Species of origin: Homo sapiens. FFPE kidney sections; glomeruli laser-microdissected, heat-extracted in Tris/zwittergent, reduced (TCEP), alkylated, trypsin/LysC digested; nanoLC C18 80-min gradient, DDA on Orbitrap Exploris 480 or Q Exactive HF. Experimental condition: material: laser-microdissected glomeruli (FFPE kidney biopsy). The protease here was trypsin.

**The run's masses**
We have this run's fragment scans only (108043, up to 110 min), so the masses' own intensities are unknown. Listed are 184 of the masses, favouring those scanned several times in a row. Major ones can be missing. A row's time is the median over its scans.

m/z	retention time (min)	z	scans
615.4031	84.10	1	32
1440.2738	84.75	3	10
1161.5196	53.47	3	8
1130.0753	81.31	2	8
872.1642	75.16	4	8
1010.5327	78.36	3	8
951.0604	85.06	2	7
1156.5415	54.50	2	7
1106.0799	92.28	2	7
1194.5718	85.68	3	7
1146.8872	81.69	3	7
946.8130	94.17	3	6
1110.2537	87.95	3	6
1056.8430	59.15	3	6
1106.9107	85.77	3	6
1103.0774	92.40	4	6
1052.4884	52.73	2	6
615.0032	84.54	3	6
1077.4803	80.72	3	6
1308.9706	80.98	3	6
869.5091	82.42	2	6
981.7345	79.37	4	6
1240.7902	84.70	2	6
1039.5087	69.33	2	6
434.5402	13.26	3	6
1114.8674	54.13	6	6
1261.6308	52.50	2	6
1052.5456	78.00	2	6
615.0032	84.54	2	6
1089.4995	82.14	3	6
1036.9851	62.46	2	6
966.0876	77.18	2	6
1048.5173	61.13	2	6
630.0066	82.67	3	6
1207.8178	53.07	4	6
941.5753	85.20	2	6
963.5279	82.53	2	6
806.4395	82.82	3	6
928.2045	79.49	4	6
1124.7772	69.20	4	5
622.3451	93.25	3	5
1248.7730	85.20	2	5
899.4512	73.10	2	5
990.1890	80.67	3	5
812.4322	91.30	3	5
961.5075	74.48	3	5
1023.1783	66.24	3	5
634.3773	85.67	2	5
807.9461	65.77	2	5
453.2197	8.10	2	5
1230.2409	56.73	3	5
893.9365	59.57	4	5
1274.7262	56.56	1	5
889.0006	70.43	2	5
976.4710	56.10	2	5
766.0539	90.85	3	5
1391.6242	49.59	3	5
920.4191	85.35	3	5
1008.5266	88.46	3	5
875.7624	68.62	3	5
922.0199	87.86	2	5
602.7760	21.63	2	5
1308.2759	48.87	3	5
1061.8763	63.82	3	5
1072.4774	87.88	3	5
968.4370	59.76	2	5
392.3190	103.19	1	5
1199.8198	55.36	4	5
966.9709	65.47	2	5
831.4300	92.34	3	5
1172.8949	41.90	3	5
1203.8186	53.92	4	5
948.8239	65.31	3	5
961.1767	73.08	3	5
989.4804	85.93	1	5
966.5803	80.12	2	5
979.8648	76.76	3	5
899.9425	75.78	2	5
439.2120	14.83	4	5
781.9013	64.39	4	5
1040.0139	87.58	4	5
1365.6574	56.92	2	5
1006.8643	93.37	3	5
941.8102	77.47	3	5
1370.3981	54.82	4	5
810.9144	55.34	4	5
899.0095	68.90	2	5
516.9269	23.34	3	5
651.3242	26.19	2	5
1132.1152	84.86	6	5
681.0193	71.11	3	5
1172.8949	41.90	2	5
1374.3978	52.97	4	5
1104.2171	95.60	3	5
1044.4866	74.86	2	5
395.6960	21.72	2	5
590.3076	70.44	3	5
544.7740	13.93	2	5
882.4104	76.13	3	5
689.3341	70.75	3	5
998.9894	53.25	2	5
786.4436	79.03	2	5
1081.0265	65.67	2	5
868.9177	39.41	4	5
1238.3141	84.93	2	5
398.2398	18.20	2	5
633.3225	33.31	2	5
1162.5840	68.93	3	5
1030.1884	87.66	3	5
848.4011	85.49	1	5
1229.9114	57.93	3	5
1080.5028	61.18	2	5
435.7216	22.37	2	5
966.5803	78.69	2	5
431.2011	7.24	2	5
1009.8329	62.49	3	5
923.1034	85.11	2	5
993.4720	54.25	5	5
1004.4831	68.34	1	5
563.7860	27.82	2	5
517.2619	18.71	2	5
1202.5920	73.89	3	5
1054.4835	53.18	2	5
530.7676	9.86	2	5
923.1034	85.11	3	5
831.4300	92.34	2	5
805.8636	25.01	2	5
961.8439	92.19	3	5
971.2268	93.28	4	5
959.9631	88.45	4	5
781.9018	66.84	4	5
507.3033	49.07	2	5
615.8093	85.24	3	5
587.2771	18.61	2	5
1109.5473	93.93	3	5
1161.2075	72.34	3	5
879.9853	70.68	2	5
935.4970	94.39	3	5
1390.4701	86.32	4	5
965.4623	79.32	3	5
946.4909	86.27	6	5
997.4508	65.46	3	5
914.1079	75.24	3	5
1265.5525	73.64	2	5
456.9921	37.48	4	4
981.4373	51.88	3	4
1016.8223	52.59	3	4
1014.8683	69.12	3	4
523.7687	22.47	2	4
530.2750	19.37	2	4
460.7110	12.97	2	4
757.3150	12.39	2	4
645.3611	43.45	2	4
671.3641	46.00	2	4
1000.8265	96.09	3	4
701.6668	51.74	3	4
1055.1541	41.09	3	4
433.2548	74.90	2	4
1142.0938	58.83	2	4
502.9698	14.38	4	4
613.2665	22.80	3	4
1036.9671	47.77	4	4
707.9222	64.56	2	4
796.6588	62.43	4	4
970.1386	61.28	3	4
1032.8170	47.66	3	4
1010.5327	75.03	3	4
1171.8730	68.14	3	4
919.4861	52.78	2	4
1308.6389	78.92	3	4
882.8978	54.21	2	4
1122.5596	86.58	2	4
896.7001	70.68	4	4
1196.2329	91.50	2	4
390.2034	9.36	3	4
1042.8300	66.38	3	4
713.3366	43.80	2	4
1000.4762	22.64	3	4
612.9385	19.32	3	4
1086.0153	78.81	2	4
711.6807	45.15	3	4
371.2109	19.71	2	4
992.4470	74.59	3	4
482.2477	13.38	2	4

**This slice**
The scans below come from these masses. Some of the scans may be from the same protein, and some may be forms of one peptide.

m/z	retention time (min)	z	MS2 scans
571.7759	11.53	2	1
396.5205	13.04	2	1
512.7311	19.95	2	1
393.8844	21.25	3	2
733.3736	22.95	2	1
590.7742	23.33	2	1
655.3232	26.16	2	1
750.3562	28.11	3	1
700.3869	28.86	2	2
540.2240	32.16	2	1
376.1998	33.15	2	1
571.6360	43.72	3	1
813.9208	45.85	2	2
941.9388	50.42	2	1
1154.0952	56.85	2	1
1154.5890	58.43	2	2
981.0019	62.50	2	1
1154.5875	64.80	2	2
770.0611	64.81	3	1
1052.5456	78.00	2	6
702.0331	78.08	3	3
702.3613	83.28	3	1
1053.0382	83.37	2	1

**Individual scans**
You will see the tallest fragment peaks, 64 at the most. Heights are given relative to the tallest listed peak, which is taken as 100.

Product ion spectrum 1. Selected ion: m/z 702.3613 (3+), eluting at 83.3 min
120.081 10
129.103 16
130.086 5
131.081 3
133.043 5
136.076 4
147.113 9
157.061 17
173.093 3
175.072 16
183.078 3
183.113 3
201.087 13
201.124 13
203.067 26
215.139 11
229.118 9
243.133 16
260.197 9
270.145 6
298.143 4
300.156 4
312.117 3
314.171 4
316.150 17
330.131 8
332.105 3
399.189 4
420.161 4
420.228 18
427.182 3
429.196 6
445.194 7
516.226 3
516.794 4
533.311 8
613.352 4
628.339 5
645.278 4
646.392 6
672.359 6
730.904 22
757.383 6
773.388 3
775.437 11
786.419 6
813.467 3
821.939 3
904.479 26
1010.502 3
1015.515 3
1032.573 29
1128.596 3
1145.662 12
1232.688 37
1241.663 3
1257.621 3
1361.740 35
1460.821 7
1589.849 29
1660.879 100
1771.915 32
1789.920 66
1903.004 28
Assignments: y1-H2O 129.103, y1-NH3 130.086, imm C(cam) 133.043, y1 147.113, internal-EA-CO 173.093, a2 175.072, internal-EA-H2O 183.078, internal-SL-H2O 183.113, internal-EA 201.087, internal-SL 201.124, b2 203.067, internal-LE-CO 215.139, internal-DL 229.118, internal-LE 243.133, y2 260.197, b3-H2O 298.143, internal-AQ[Deamidated]V 300.156, internal-EAQ[Deamidated]-H2O 312.117, internal-LEA 314.171, b3 316.150, internal-EAQ[Deamidated] 330.131, y3 420.228, b4-H2O 427.182, internal-DLEA 429.196, b4 445.194, b5 516.226, y8++ 516.794, y4 533.311, b6 645.278, y5 646.392, y11-H2O++ 672.359, y12++ 730.904, y6 775.437, y13-H2O++ 786.419, y14-H2O++ 821.939, y7 904.479, y8 1032.573, y9 1145.662, y10 1232.688, y11 1361.740, y12 1460.821, y13 1589.849, y14 1660.879, y15-H2O 1771.915, y15 1789.920, y16 1903.004
Call: SDLEAQ[Deamidated]VESLKEELLC[Carbamidomethyl]LK (low); SDLEAQ[Deamidated]VESLKEELIC[Carbamidomethyl]LK (low)
These differ only by I and L, which have the same mass.
Protein: Keratin, type I cuticular Ha1 (KRT31, Q15323) (or a close relative), a common contaminant

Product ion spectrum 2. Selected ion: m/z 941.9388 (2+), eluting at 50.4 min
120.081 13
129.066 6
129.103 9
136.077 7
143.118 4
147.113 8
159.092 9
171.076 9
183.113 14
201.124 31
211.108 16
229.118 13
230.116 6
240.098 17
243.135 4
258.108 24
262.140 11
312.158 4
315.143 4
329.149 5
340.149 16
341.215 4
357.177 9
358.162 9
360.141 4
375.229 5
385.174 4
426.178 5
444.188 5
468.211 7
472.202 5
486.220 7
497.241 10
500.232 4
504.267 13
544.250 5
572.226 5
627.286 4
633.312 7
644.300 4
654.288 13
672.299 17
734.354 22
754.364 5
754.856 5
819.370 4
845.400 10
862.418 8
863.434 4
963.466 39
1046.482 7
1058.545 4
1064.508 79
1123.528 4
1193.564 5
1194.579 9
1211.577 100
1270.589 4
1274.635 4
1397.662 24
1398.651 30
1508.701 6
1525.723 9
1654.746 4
Assignments: imm F 120.081, y1-H2O 129.103, y1 147.113, imm W 159.092, a2 201.124, b2-H2O 211.108, b2 229.118, internal-TQ 230.116, internal-EQ-H2O 240.098, internal-EL 243.135, internal-EQ 258.108, y2 262.140, internal-QW 315.143, b3-H2O 340.149, internal-VEQ 357.177, b3 358.162, internal-TEE 360.141, y3 375.229, internal-EQW-H2O 426.178, internal-EQW 444.188, b4-H2O 468.211, b4 486.220, y4 504.267, y5 633.312, b5-H2O 654.288, b5 672.299, y6 734.354, y12-H2O++ 754.364, y12-NH3++ 754.856, b6 819.370, y7-NH3 845.400, y7 862.418, y8 963.466, y9 1064.508, y10-H2O 1193.564, y10 1211.577, y11 1397.662, y12-NH3 1508.701, y12 1525.723, y13 1654.746
Call: EVEQWFTTQTEELN[Deamidated]K (very high)
Protein: Keratin, type I cuticular Ha1 (KRT31, Q15323) (or a close relative), a common contaminant

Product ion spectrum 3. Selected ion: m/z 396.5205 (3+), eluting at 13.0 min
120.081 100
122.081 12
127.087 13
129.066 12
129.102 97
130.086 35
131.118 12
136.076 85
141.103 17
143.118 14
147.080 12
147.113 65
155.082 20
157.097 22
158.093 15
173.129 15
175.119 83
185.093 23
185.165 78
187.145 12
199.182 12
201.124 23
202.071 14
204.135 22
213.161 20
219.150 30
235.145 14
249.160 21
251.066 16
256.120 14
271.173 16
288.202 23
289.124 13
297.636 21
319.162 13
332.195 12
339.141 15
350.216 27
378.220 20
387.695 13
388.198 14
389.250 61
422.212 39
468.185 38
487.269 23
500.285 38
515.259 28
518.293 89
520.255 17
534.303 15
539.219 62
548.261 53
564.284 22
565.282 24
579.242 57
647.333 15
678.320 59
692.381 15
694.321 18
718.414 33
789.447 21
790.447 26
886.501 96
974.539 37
Assignments: y1-NH3 158.093, y1 175.119, y2-NH3 271.173, y2 288.202, b3 339.141, y3 389.250, b4 468.185, y4-H2O 500.285, y4 518.293, b5 539.219
Call: SNHEAMETLR (very high)
Protein: Partitioning defective 3 homolog B (PARD3B, Q8TEW8)

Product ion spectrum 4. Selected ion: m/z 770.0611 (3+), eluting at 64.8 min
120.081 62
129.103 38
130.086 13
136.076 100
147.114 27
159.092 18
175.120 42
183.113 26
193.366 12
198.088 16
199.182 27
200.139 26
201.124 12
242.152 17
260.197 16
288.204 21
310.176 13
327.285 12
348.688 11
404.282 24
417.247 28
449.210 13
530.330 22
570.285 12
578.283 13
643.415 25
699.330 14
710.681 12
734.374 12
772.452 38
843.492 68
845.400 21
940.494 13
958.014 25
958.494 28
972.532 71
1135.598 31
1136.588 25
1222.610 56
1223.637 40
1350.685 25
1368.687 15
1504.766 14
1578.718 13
Assignments: imm Y 136.076, y1 175.120, a2 200.139, internal-QL 242.152, y2 288.204, b3-NH3 310.176, y3 417.247, y4 530.330, b6-H2O 570.285, y5 643.415, b7-H2O 699.330, y6 772.452, y7 843.492, b8 845.400, b9 958.494, y8 972.532, y9 1135.598, y10 1222.610, y11 1350.685
Call: QVVSSSEQLQSYQ[Deamidated]AEIIELR (very high)
Protein: Keratin, type I cuticular Ha1 (KRT31, Q15323) (or a close relative), a common contaminant

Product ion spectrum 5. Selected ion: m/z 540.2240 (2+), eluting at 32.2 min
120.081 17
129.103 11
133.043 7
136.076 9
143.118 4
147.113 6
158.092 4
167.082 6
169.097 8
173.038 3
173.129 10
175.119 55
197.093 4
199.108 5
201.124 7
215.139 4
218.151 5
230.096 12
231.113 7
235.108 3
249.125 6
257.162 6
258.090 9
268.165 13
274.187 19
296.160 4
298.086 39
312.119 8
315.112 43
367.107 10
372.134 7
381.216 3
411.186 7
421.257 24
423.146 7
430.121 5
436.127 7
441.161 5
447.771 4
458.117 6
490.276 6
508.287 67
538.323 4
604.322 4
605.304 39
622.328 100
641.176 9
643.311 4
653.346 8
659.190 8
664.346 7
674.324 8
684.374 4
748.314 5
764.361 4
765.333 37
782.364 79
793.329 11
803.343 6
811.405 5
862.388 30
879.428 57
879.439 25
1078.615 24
Assignments: imm F 120.081, imm C(cam) 133.043, y1-NH3 158.092, a2 173.038, y1 175.119, internal-PC[Carbamidomethyl]-CO 230.096, internal-SF 235.108, y2-NH3 257.162, internal-PC[Carbamidomethyl] 258.090, y2 274.187, b3 298.086, internal-GPC[Carbamidomethyl] 315.112, internal-PC[Carbamidomethyl]N 372.134, y3 421.257, a4 430.121, b4 458.117, y4-H2O 490.276, y4 508.287, y5-H2O 604.322, y5-NH3 605.304, y5 622.328, b6-H2O 641.176, b6 659.190, y6-H2O 764.361, y6-NH3 765.333, y6 782.364, y7-NH3 862.388
Call: C[Pyro-carbamidomethyl]GPC[Carbamidomethyl]NSFVR (moderate)
Protein: Keratin, type I cuticular Ha1 (KRT31, Q15323) (or a close relative), a common contaminant, if the peptide is right

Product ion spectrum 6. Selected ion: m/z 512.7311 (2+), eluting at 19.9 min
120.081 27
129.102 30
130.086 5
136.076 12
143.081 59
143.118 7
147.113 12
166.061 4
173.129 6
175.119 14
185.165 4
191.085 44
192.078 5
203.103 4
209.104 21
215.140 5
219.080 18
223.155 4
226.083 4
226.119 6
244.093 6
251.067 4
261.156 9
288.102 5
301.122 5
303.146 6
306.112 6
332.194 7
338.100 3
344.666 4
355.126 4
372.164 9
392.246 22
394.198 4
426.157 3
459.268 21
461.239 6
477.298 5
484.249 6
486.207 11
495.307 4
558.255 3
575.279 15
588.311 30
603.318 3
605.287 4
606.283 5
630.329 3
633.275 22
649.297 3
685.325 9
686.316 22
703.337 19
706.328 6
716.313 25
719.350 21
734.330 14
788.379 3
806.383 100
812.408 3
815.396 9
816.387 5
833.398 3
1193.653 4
Assignments: y1 175.119, a2 191.085, b2 219.080, b3-H2O 288.102, b3 306.112, y4 459.268, y5 588.311, y6 719.350, y7-H2O 788.379, y7 806.383
Call: SMSMEGNIR (very high)
Protein: Partitioning defective 3 homolog B (PARD3B, Q8TEW8)
Probable co-eluting peptide: AHYGGFTVQNEANK [z=3] - y1 147.113, b2 209.104, y2 261.156, y3 332.194, b3 372.164, y4 461.239, b5 486.207, y5 575.279, b6 633.275, y6 703.337, b7 734.330, b8 833.398

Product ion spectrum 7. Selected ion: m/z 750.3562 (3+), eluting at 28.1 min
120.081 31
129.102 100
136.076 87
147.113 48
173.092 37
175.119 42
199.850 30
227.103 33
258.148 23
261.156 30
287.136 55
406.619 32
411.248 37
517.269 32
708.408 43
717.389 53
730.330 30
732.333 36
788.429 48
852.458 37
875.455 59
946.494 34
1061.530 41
Assignments: y1-H2O 129.102, y1 147.113, b2 173.092, internal-PE 227.103, y2 261.156, b3 287.136, y4 517.269, y6 717.389, y7 788.429, y8 875.455, y9 946.494, y10 1061.530
Call: TANLTGTDSPETDASASLQQNK (high)
Protein: Partitioning defective 3 homolog B (PARD3B, Q8TEW8)

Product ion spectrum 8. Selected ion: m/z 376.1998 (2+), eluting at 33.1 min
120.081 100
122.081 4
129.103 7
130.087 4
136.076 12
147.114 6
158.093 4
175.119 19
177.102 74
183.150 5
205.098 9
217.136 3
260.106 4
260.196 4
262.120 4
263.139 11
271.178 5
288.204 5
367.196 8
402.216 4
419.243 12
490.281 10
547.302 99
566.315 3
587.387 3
Assignments: imm F 120.081, y1-NH3 158.093, y1 175.119, a2 177.102, b2 205.098, internal-GAM 260.106, b3 262.120, y2-NH3 271.178, y2 288.204, precursor-H2O++ 367.196, y3-NH3 402.216, y3 419.243, y4 490.281, y5 547.302
Call: GFGAMLR (very high)
Protein: Partitioning defective 3 homolog B (PARD3B, Q8TEW8)

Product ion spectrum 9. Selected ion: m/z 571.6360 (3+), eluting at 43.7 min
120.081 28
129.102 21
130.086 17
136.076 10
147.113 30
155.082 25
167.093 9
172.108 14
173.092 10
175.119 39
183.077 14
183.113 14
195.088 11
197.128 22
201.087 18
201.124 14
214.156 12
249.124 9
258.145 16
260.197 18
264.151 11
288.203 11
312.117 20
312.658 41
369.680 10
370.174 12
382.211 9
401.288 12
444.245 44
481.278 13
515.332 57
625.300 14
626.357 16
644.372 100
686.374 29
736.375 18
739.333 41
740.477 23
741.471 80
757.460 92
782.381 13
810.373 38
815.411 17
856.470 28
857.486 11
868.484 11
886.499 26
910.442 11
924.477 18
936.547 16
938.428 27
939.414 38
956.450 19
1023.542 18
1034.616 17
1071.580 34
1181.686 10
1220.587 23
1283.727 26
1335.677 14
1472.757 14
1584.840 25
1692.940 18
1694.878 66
Assignments: internal-AE-CO 173.092, y1 175.119, internal-AE-H2O 183.077, internal-AE 201.087, a2 214.156, b4++ 264.151, y2 288.203, b5-H2O++ 312.658, b6-H2O++ 369.680, b6-NH3++ 370.174, y3 401.288, y4 515.332, b5-NH3 625.300, y5-H2O 626.357, y5 644.372, y12++ 736.375, b6-NH3 739.333, y6 757.460, b7-NH3 810.373, y7-H2O 868.484, y7 886.499, b8-H2O 938.428, b8-NH3 939.414, b8 956.450, y9 1071.580, y13 1584.840
Call: QLERDNAELENLIR (very high)
Protein: Keratin, type I cuticular Ha1 (KRT31, Q15323) (or a close relative), a common contaminant

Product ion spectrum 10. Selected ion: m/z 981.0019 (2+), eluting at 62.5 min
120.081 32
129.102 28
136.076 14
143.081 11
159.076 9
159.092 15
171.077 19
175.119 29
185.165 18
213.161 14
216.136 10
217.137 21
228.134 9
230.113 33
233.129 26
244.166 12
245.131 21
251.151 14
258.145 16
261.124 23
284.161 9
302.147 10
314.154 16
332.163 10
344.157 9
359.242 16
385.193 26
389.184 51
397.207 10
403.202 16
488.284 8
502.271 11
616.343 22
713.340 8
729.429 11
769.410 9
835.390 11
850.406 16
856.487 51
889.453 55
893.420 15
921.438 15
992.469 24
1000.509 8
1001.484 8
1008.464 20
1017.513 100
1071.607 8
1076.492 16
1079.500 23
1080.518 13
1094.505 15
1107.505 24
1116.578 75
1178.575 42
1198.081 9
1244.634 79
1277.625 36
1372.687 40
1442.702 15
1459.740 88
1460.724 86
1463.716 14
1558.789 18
Assignments: internal-SA 159.076, y1 175.119, a2 217.137, internal-QV 228.134, b2 245.131, internal-SAV 258.145, b3-H2O 314.154, b3 332.163, internal-SQQ 344.157, y3 359.242, b4-H2O 385.193, b4 403.202, y4 488.284, b5 502.271, y5 616.343, y6 729.429, y7 889.453, y8 1017.513, y9 1116.578, y10 1244.634, y11 1372.687, y12-NH3 1442.702, y12 1459.740, y13 1558.789
Call: MLSAVSQQVQC[Carbamidomethyl]IQEALR (very high)
Protein: Cytoplasmic dynein 1 heavy chain 1 (DYNC1H1, Q14204)

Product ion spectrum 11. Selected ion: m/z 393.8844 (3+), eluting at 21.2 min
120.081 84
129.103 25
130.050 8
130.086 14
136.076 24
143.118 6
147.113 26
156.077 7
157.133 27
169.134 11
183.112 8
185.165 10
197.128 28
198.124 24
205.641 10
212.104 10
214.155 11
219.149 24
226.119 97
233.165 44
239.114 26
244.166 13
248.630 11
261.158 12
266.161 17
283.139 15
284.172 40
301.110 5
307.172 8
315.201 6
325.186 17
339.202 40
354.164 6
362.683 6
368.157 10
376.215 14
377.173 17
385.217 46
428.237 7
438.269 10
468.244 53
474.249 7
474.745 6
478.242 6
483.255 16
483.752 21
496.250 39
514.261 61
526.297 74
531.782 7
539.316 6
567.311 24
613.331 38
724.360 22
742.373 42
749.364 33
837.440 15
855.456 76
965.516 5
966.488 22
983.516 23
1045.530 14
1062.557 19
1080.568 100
Assignments: y1-H2O 129.103, y1-NH3 130.086, y1 147.113, a2 169.134, b2 197.128, internal-PQ-CO 198.124, internal-PQ 226.119, internal-TH 239.114, y4-H2O++ 248.630, y2-H2O 266.161, y2 284.172, y5++ 307.172, b3 325.186, internal-PQI 339.202, y6-H2O++ 362.683, internal-ETH 368.157, y3 385.217, y7++ 428.237, b4 438.269, internal-PQIE 468.244, y8-H2O++ 483.255, y8-NH3++ 483.752, y4-H2O 496.250, y4 514.261, y9-H2O++ 531.782, a5 539.316, b5 567.311, y5 613.331, y6-H2O 724.360, y6 742.373, y7-H2O 837.440, y7 855.456, y8-H2O 965.516, y8-NH3 966.488, y8 983.516, y9-H2O 1062.557, y9 1080.568
Call: VPQIEVETHK (very high)
Protein: Cytoplasmic dynein 1 heavy chain 1 (DYNC1H1, Q14204)

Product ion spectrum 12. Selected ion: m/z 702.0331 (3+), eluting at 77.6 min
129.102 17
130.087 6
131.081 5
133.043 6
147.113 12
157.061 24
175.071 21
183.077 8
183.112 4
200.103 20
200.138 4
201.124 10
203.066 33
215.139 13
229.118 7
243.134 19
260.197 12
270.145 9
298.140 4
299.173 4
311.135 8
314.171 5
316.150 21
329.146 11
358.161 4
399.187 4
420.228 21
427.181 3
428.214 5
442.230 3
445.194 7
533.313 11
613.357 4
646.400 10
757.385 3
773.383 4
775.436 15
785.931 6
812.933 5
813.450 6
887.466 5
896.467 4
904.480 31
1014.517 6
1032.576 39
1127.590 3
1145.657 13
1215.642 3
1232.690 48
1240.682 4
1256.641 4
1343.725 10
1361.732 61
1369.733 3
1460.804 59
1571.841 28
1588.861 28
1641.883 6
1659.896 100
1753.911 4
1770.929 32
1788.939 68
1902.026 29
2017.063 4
Assignments: y1-H2O 129.102, y1-NH3 130.087, imm C(cam) 133.043, y1 147.113, a2 175.071, internal-SL-H2O 183.112, internal-AQ 200.103, internal-SL 201.124, b2 203.066, internal-LE-CO 215.139, internal-DL 229.118, internal-LE 243.134, y2 260.197, b3-H2O 298.140, internal-AQV 299.173, internal-EAQ-H2O 311.135, internal-LEA 314.171, b3 316.150, internal-EAQ 329.146, internal-DLE 358.161, y3 420.228, b4-H2O 427.181, internal-EAQV 428.214, internal-LEAQ 442.230, b4 445.194, y4 533.313, y5 646.400, y6 775.436, y13-H2O++ 785.931, y7 904.480, y8 1032.576, y9 1145.657, y10 1232.690, y11-H2O 1343.725, y11 1361.732, y12 1460.804, y13-NH3 1571.841, y13 1588.861, y14-H2O 1641.883, y14 1659.896, y15-H2O 1770.929, y15 1788.939, y16 1902.026, y17 2017.063
Call: SDLEAQVESLKEELLC[Carbamidomethyl]LK (low); SDLEAQVESLKEELIC[Carbamidomethyl]LK (low)
These differ only by I and L, which have the same mass.
Protein: Keratin, type I cuticular Ha1 (KRT31, Q15323) (or a close relative), a common contaminant

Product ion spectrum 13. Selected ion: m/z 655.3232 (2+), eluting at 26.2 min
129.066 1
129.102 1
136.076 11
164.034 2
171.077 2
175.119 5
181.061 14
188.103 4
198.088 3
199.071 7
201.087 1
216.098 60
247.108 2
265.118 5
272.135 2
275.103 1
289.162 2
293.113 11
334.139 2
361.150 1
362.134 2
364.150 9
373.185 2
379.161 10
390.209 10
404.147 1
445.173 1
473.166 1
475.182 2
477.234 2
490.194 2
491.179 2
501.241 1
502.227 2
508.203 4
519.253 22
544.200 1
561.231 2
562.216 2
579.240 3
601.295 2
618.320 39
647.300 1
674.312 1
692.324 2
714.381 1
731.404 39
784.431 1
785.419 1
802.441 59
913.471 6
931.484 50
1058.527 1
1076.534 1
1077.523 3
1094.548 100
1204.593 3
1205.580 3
Assignments: imm Y 136.076, y1 175.119, a2 188.103, b2-H2O 198.088, b2-NH3 199.071, internal-EA 201.087, b2 216.098, internal-YE-CO 265.118, y2-NH3 272.135, internal-YE-H2O 275.103, y2 289.162, internal-YE 293.113, b3-H2O 361.150, b3-NH3 362.134, internal-YEA 364.150, y3-NH3 373.185, b3 379.161, y3 390.209, internal-YEAL 477.234, b4-H2O 490.194, b4-NH3 491.179, y4-H2O 501.241, y4-NH3 502.227, b4 508.203, y4 519.253, b5-H2O 561.231, b5-NH3 562.216, b5 579.240, y5-NH3 601.295, y5 618.320, b6-H2O 674.312, b6 692.324, y6-NH3 714.381, y6 731.404, y7-H2O 784.431, y7-NH3 785.419, y7 802.441, y8-H2O 913.471, y8 931.484, y9-H2O 1076.534, y9-NH3 1077.523, y9 1094.548, y10-H2O 1204.593, y10-NH3 1205.580
Call: SQYEALVETNR (very high)
Protein: Keratin, type I cuticular Ha1 (KRT31, Q15323) (or a close relative), a common contaminant

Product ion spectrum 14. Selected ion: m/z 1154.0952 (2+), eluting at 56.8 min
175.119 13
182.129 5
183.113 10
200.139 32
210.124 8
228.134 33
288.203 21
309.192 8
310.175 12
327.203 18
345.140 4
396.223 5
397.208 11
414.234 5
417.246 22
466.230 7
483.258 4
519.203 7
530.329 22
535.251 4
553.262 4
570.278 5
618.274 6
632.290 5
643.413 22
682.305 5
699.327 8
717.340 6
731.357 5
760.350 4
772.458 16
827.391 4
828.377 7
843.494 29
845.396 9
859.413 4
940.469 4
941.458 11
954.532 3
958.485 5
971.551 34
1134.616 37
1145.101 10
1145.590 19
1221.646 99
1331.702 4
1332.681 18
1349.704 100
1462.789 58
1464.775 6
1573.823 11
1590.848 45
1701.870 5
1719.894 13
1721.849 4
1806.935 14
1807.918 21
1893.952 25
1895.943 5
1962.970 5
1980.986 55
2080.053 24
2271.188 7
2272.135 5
Against scan 4, the neutral mass is about 0.99 Da lighter. Recurring here: scan 4's b9, y1, y2, y3, y4, y5, y6 and y7. Shifted by that mass: scan 4's y8 to 971.551, y9 to 1134.616, y10 to 1221.646, y11 to 1349.704.
Assignments: y1 175.119, a2 200.139, b2-H2O 210.124, b2 228.134, y2 288.203, b3-H2O 309.192, b3-NH3 310.175, b3 327.203, internal-SEQ 345.140, b4-H2O 396.223, b4-NH3 397.208, b4 414.234, y3 417.246, b5-H2O 483.258, y4 530.329, y5 643.413, b7-H2O 699.327, b7 717.340, y6 772.458, b8-H2O 827.391, b8-NH3 828.377, y7 843.494, b8 845.396, b9-H2O 940.469, b9-NH3 941.458, y8-NH3 954.532, b9 958.485, y8 971.551, y9 1134.616, precursor-NH3++ 1145.590, y10 1221.646, y11-H2O 1331.702, y11-NH3 1332.681, y11 1349.704, y12 1462.789, y13-NH3 1573.823, y13 1590.848, y14-H2O 1701.870, y14 1719.894, y15 1806.935, y16 1893.952, y17-H2O 1962.970, y17 1980.986, y18 2080.053
Call: QVVSSSEQLQSYQAEIIELR (very high)
Protein: Keratin, type I cuticular Ha1 (KRT31, Q15323) (or a close relative), a common contaminant

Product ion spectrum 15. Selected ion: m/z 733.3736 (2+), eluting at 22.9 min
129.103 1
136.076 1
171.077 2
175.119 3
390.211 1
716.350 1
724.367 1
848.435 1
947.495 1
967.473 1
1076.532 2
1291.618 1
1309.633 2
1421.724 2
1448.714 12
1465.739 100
Relative to scan 13, this peptide measures about 156.10 Da heavier. Recurring here: that scan's y1 and y3. Moved by the same mass: scan 13's b6 to 848.435 (b7 here).
Assignments: imm Y 136.076, y1 175.119, y3 390.211, precursor-H2O++ 724.367, b7 848.435, b8 947.495, b9 1076.532, b11 1291.618, y11 1309.633, precursor 1465.739
Call: RSQYEALVETNR (high)
Protein: Keratin, type I cuticular Ha1 (KRT31, Q15323) (or a close relative), a common contaminant

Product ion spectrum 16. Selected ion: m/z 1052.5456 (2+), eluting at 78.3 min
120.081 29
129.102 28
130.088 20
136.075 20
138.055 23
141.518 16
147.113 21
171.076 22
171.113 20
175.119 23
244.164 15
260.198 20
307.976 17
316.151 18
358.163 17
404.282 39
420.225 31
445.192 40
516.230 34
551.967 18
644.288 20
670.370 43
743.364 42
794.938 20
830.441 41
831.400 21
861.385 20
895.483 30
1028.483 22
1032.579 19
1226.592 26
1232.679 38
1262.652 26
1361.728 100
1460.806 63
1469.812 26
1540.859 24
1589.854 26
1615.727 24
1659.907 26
Assignments: y1-H2O 129.102, y1-NH3 130.088, y1 147.113, y2 260.198, b3 316.151, internal-DLE 358.163, y3 420.225, b4 445.192, b5 516.230, b6 644.288, b7 743.364, y13++ 794.938, y14++ 830.441, y8 1032.579, y10 1232.679, y11 1361.728, y12 1460.806, y14 1659.907
Call: SDLEAQVESLKEELLC[Carbamidomethyl]LK (low); SDLEAQVESLKEELIC[Carbamidomethyl]LK (low)
These differ only by I and L, which have the same mass.
Protein: Keratin, type I cuticular Ha1 (KRT31, Q15323) (or a close relative), a common contaminant

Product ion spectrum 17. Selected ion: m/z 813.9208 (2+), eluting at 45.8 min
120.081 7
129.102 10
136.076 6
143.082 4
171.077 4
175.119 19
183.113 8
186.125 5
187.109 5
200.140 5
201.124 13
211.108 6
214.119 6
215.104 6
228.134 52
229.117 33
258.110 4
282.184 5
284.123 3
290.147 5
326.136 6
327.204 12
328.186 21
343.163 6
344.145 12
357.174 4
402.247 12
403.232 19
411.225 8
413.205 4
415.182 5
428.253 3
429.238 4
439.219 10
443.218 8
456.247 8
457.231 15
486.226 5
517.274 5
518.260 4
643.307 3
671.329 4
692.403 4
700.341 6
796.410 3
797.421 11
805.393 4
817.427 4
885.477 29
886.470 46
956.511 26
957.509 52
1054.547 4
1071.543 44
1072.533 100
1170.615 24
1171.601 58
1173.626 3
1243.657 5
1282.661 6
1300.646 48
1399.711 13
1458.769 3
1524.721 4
Assignments: internal-AA 143.082, y1 175.119, internal-TV-H2O 183.113, internal-NV-CO 186.125, internal-VD-CO 187.109, a2 200.140, internal-TV 201.124, b2-NH3 211.108, internal-NV 214.119, internal-VD 215.104, b2 228.134, internal-VE 229.117, internal-DAA 258.110, y2 290.147, internal-EVD-H2O 326.136, b3 327.204, internal-VEV 328.186, internal-NVE 343.163, internal-EVD 344.145, y3 403.232, internal-PTVD 413.205, internal-EVDA 415.182, a4 428.253, internal-TVDL 429.238, b4-NH3 439.219, internal-VEVD 443.218, b4 456.247, y4 518.260, y7-H2O 797.421, y8 886.470, y9 957.509, y10 1072.533, y11 1171.601, y12 1300.646, y13 1399.711
Call: LNVEVDAAPTVDLN[Deamidated]R (very high)
Protein: Keratin, type I cuticular Ha1 (KRT31, Q15323) (or a close relative), a common contaminant

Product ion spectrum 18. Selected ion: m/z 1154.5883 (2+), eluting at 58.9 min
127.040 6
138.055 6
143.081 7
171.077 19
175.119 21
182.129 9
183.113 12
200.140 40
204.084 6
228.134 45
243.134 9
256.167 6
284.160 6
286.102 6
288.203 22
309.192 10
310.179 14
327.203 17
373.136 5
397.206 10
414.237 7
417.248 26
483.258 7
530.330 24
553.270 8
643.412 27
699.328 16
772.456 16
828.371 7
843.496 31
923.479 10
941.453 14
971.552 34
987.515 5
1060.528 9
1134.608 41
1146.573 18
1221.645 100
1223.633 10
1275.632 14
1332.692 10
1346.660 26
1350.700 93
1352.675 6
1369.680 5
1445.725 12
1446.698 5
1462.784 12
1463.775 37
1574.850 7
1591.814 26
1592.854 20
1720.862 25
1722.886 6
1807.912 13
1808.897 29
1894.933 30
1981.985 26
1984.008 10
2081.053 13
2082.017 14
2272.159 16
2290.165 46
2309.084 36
Same neutral mass as scan 4, at another charge, but 6 min earlier. A modification may sit on another residue here, which would move the fragments between the two sites. Recurring here: that scan's y1, y2, y3, y4, y5, y6, y7 and y11.
Assignments: y1 175.119, a2 200.140, b2 228.134, internal-LQ[Deamidated] 243.134, y2 288.203, b3-H2O 309.192, b3-NH3 310.179, b3 327.203, b4-NH3 397.206, b4 414.237, y3 417.248, b5-H2O 483.258, y4 530.330, y5 643.412, b7-H2O 699.328, y6 772.456, b8-NH3 828.371, y7 843.496, b9-NH3 941.453, y8 971.552, y9 1134.608, y10 1221.645, y11-H2O 1332.692, y11 1350.700, y12 1463.775, y13 1591.814, y14 1720.862, y15 1807.912, y16 1894.933, y17 1981.985, y18 2081.053
Call: QVVSSSEQLQ[Deamidated]SYQAEIIELR (very high)
Protein: Keratin, type I cuticular Ha1 (KRT31, Q15323) (or a close relative), a common contaminant

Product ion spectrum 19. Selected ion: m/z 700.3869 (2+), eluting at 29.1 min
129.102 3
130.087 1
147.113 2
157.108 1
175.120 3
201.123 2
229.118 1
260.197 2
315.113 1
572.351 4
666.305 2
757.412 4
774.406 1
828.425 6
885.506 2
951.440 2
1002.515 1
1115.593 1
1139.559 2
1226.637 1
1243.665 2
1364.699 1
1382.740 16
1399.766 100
Assignments: y1-H2O 157.108, y1 175.120, y5 572.351, y7 774.406, b7 828.425, y9 1002.515, y10 1115.593, y11-NH3 1226.637, y11 1243.665, precursor 1399.766
Call: RQLVESDINGLR (high)
Protein: Keratin, type I cuticular Ha1 (KRT31, Q15323) (or a close relative), a common contaminant

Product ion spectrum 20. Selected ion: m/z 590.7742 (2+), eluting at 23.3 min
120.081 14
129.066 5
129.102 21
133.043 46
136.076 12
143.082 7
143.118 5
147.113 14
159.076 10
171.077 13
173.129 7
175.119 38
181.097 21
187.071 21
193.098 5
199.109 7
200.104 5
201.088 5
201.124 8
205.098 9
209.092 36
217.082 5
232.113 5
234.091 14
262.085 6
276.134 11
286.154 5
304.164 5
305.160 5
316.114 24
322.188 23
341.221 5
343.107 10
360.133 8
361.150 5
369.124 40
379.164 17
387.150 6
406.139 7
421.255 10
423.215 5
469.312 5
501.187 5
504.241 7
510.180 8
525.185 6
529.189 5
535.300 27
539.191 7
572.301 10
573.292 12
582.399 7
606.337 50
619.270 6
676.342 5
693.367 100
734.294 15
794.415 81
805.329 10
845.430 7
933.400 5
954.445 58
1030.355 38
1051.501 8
Assignments: imm F 120.081, imm C(cam) 133.043, internal-SA 159.076, y1 175.119, a2 199.109, b2-H2O 209.092, internal-C[Carbamidomethyl]T-CO 234.091, internal-C[Carbamidomethyl]T 262.085, y2-NH3 305.160, y2 322.188, b3-H2O 369.124, y3 421.255, y4 535.300, y5 606.337, y6-NH3 676.342, y6 693.367, y7 794.415, y8 954.445, y9 1051.501
Call: EPC[Carbamidomethyl]TSANVFR (very high)
Protein: Partitioning defective 3 homolog B (PARD3B, Q8TEW8)

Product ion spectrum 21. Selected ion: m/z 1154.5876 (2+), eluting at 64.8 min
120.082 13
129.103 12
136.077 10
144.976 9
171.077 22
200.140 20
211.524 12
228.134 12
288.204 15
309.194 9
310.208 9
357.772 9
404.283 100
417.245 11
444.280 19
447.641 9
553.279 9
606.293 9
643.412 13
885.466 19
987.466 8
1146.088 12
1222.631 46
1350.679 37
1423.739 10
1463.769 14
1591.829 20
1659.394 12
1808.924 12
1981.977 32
The same neutral mass as scan 4, at another charge and at about the same time. Recurring here: that scan's y2, y3, y5, y10 and y11.
Assignments: imm Y 136.077, a2 200.140, b2 228.134, y2 288.204, b3-H2O 309.194, y3 417.245, y5 643.412, y10 1222.631, y11 1350.679, y12 1463.769, y13 1591.829, y17 1981.977
Call: QVVSSSEQLQSYQ[Deamidated]AEIIELR (moderate)
Protein: Keratin, type I cuticular Ha1 (KRT31, Q15323) (or a close relative), a common contaminant, if the peptide is right

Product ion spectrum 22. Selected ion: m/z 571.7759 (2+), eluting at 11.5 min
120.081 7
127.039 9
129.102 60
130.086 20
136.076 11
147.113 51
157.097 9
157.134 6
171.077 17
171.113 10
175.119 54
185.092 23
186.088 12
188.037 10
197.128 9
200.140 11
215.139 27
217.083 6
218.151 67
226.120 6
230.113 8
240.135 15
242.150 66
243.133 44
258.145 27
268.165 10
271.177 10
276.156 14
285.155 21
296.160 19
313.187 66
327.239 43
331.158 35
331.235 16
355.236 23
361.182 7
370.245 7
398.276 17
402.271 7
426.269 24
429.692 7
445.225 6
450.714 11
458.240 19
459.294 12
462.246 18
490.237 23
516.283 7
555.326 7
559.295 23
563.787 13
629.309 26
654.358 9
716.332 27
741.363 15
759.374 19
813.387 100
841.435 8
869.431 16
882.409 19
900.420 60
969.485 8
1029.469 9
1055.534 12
Assignments: y1 175.119, a2 215.139, b2 243.133, y3 361.182, y9++ 450.714, y4 458.240, y6 629.309, y7 716.332, y8 813.387, y9-H2O 882.409, y9 900.420, y10 1029.469
Call: IESPSGNPADR (very high)
Protein: Partitioning defective 3 homolog B (PARD3B, Q8TEW8)

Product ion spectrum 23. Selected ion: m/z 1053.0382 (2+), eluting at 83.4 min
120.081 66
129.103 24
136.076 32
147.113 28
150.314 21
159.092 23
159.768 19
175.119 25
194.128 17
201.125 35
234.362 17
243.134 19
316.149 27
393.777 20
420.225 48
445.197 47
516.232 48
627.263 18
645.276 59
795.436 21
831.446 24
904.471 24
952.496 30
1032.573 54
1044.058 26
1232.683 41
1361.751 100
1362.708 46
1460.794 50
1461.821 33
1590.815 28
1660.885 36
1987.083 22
Assignments: y1-H2O 129.103, y1 147.113, internal-SL 201.125, internal-LE 243.134, b3 316.149, y3 420.225, b4 445.197, b5 516.232, b6-H2O 627.263, b6 645.276, y13++ 795.436, y7 904.471, y8 1032.573, y10 1232.683, y11 1361.751, y12 1460.794, y14 1660.885
Call: SDLEAQ[Deamidated]VESLKEELLC[Carbamidomethyl]LK (low); SDLEAQ[Deamidated]VESLKEELIC[Carbamidomethyl]LK (low)
These differ only by I and L, which have the same mass.
Protein: Keratin, type I cuticular Ha1 (KRT31, Q15323) (or a close relative), a common contaminant

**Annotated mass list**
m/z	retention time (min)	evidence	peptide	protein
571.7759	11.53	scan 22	IESPSGNPADR	PARD3B
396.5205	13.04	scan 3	SNHEAMETLR	PARD3B
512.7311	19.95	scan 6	SMSMEGNIR	PARD3B
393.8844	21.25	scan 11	VPQIEVETHK	DYNC1H1
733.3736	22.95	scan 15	RSQYEALVETNR	KRT31 (or a close relative), a contaminant
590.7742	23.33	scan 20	EPC[Carbamidomethyl]TSANVFR	PARD3B
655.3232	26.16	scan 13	SQYEALVETNR	KRT31 (or a close relative), a contaminant
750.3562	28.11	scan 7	TANLTGTDSPETDASASLQQNK	PARD3B
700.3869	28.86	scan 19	RQLVESDINGLR	KRT31 (or a close relative), a contaminant
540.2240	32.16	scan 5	C[Pyro-carbamidomethyl]GPC[Carbamidomethyl]NSFVR (uncertain)	KRT31 (or a close relative), a contaminant, if the peptide is right
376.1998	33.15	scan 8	GFGAMLR	PARD3B
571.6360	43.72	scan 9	QLERDNAELENLIR	KRT31 (or a close relative), a contaminant
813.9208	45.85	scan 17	LNVEVDAAPTVDLN[Deamidated]R	KRT31 (or a close relative), a contaminant
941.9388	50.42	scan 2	EVEQWFTTQTEELN[Deamidated]K	KRT31 (or a close relative), a contaminant
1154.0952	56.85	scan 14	QVVSSSEQLQSYQAEIIELR	KRT31 (or a close relative), a contaminant
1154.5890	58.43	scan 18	QVVSSSEQLQ[Deamidated]SYQAEIIELR	KRT31 (or a close relative), a contaminant
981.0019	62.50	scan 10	MLSAVSQQVQC[Carbamidomethyl]IQEALR	DYNC1H1
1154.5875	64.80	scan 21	QVVSSSEQLQSYQ[Deamidated]AEIIELR (uncertain)	KRT31 (or a close relative), a contaminant, if the peptide is right
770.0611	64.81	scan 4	QVVSSSEQLQSYQ[Deamidated]AEIIELR	KRT31 (or a close relative), a contaminant
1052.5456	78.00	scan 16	SDLEAQVESLKEELLC[Carbamidomethyl]LK (I or L uncertain)	KRT31 (or a close relative), a contaminant
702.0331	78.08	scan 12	SDLEAQVESLKEELLC[Carbamidomethyl]LK (I or L uncertain)	KRT31 (or a close relative), a contaminant
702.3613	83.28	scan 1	SDLEAQ[Deamidated]VESLKEELLC[Carbamidomethyl]LK (I or L uncertain)	KRT31 (or a close relative), a contaminant
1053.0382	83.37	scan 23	SDLEAQ[Deamidated]VESLKEELLC[Carbamidomethyl]LK (I or L uncertain)	KRT31 (or a close relative), a contaminant

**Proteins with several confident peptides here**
- Scans 1, 2, 4, 9, 12, 13, 14, 15, 16, 17, 18, 19 and 23: 8 peptides of Keratin, type I cuticular Ha1 (KRT31, Q15323), a common contaminant. These scans cover residues 76-89, 152-163, 174-191, 209-223, 229-240 and 242-276 of its 416 residues. 6 of the peptides could also come from a close relative. Scans 5 and 21 may belong here too.
- Scans 3, 6, 7, 8, 20 and 22: 6 peptides of Partitioning defective 3 homolog B (PARD3B, Q8TEW8). These scans cover residues 88-98, 330-351, 562-571, 573-581, 871-877 and 961-970 of its 1205 residues.
- Scans 10 and 11: 2 peptides of Cytoplasmic dynein 1 heavy chain 1 (DYNC1H1, Q14204). These scans cover residues 1967-1983 and 2552-2561 of its 4646 residues.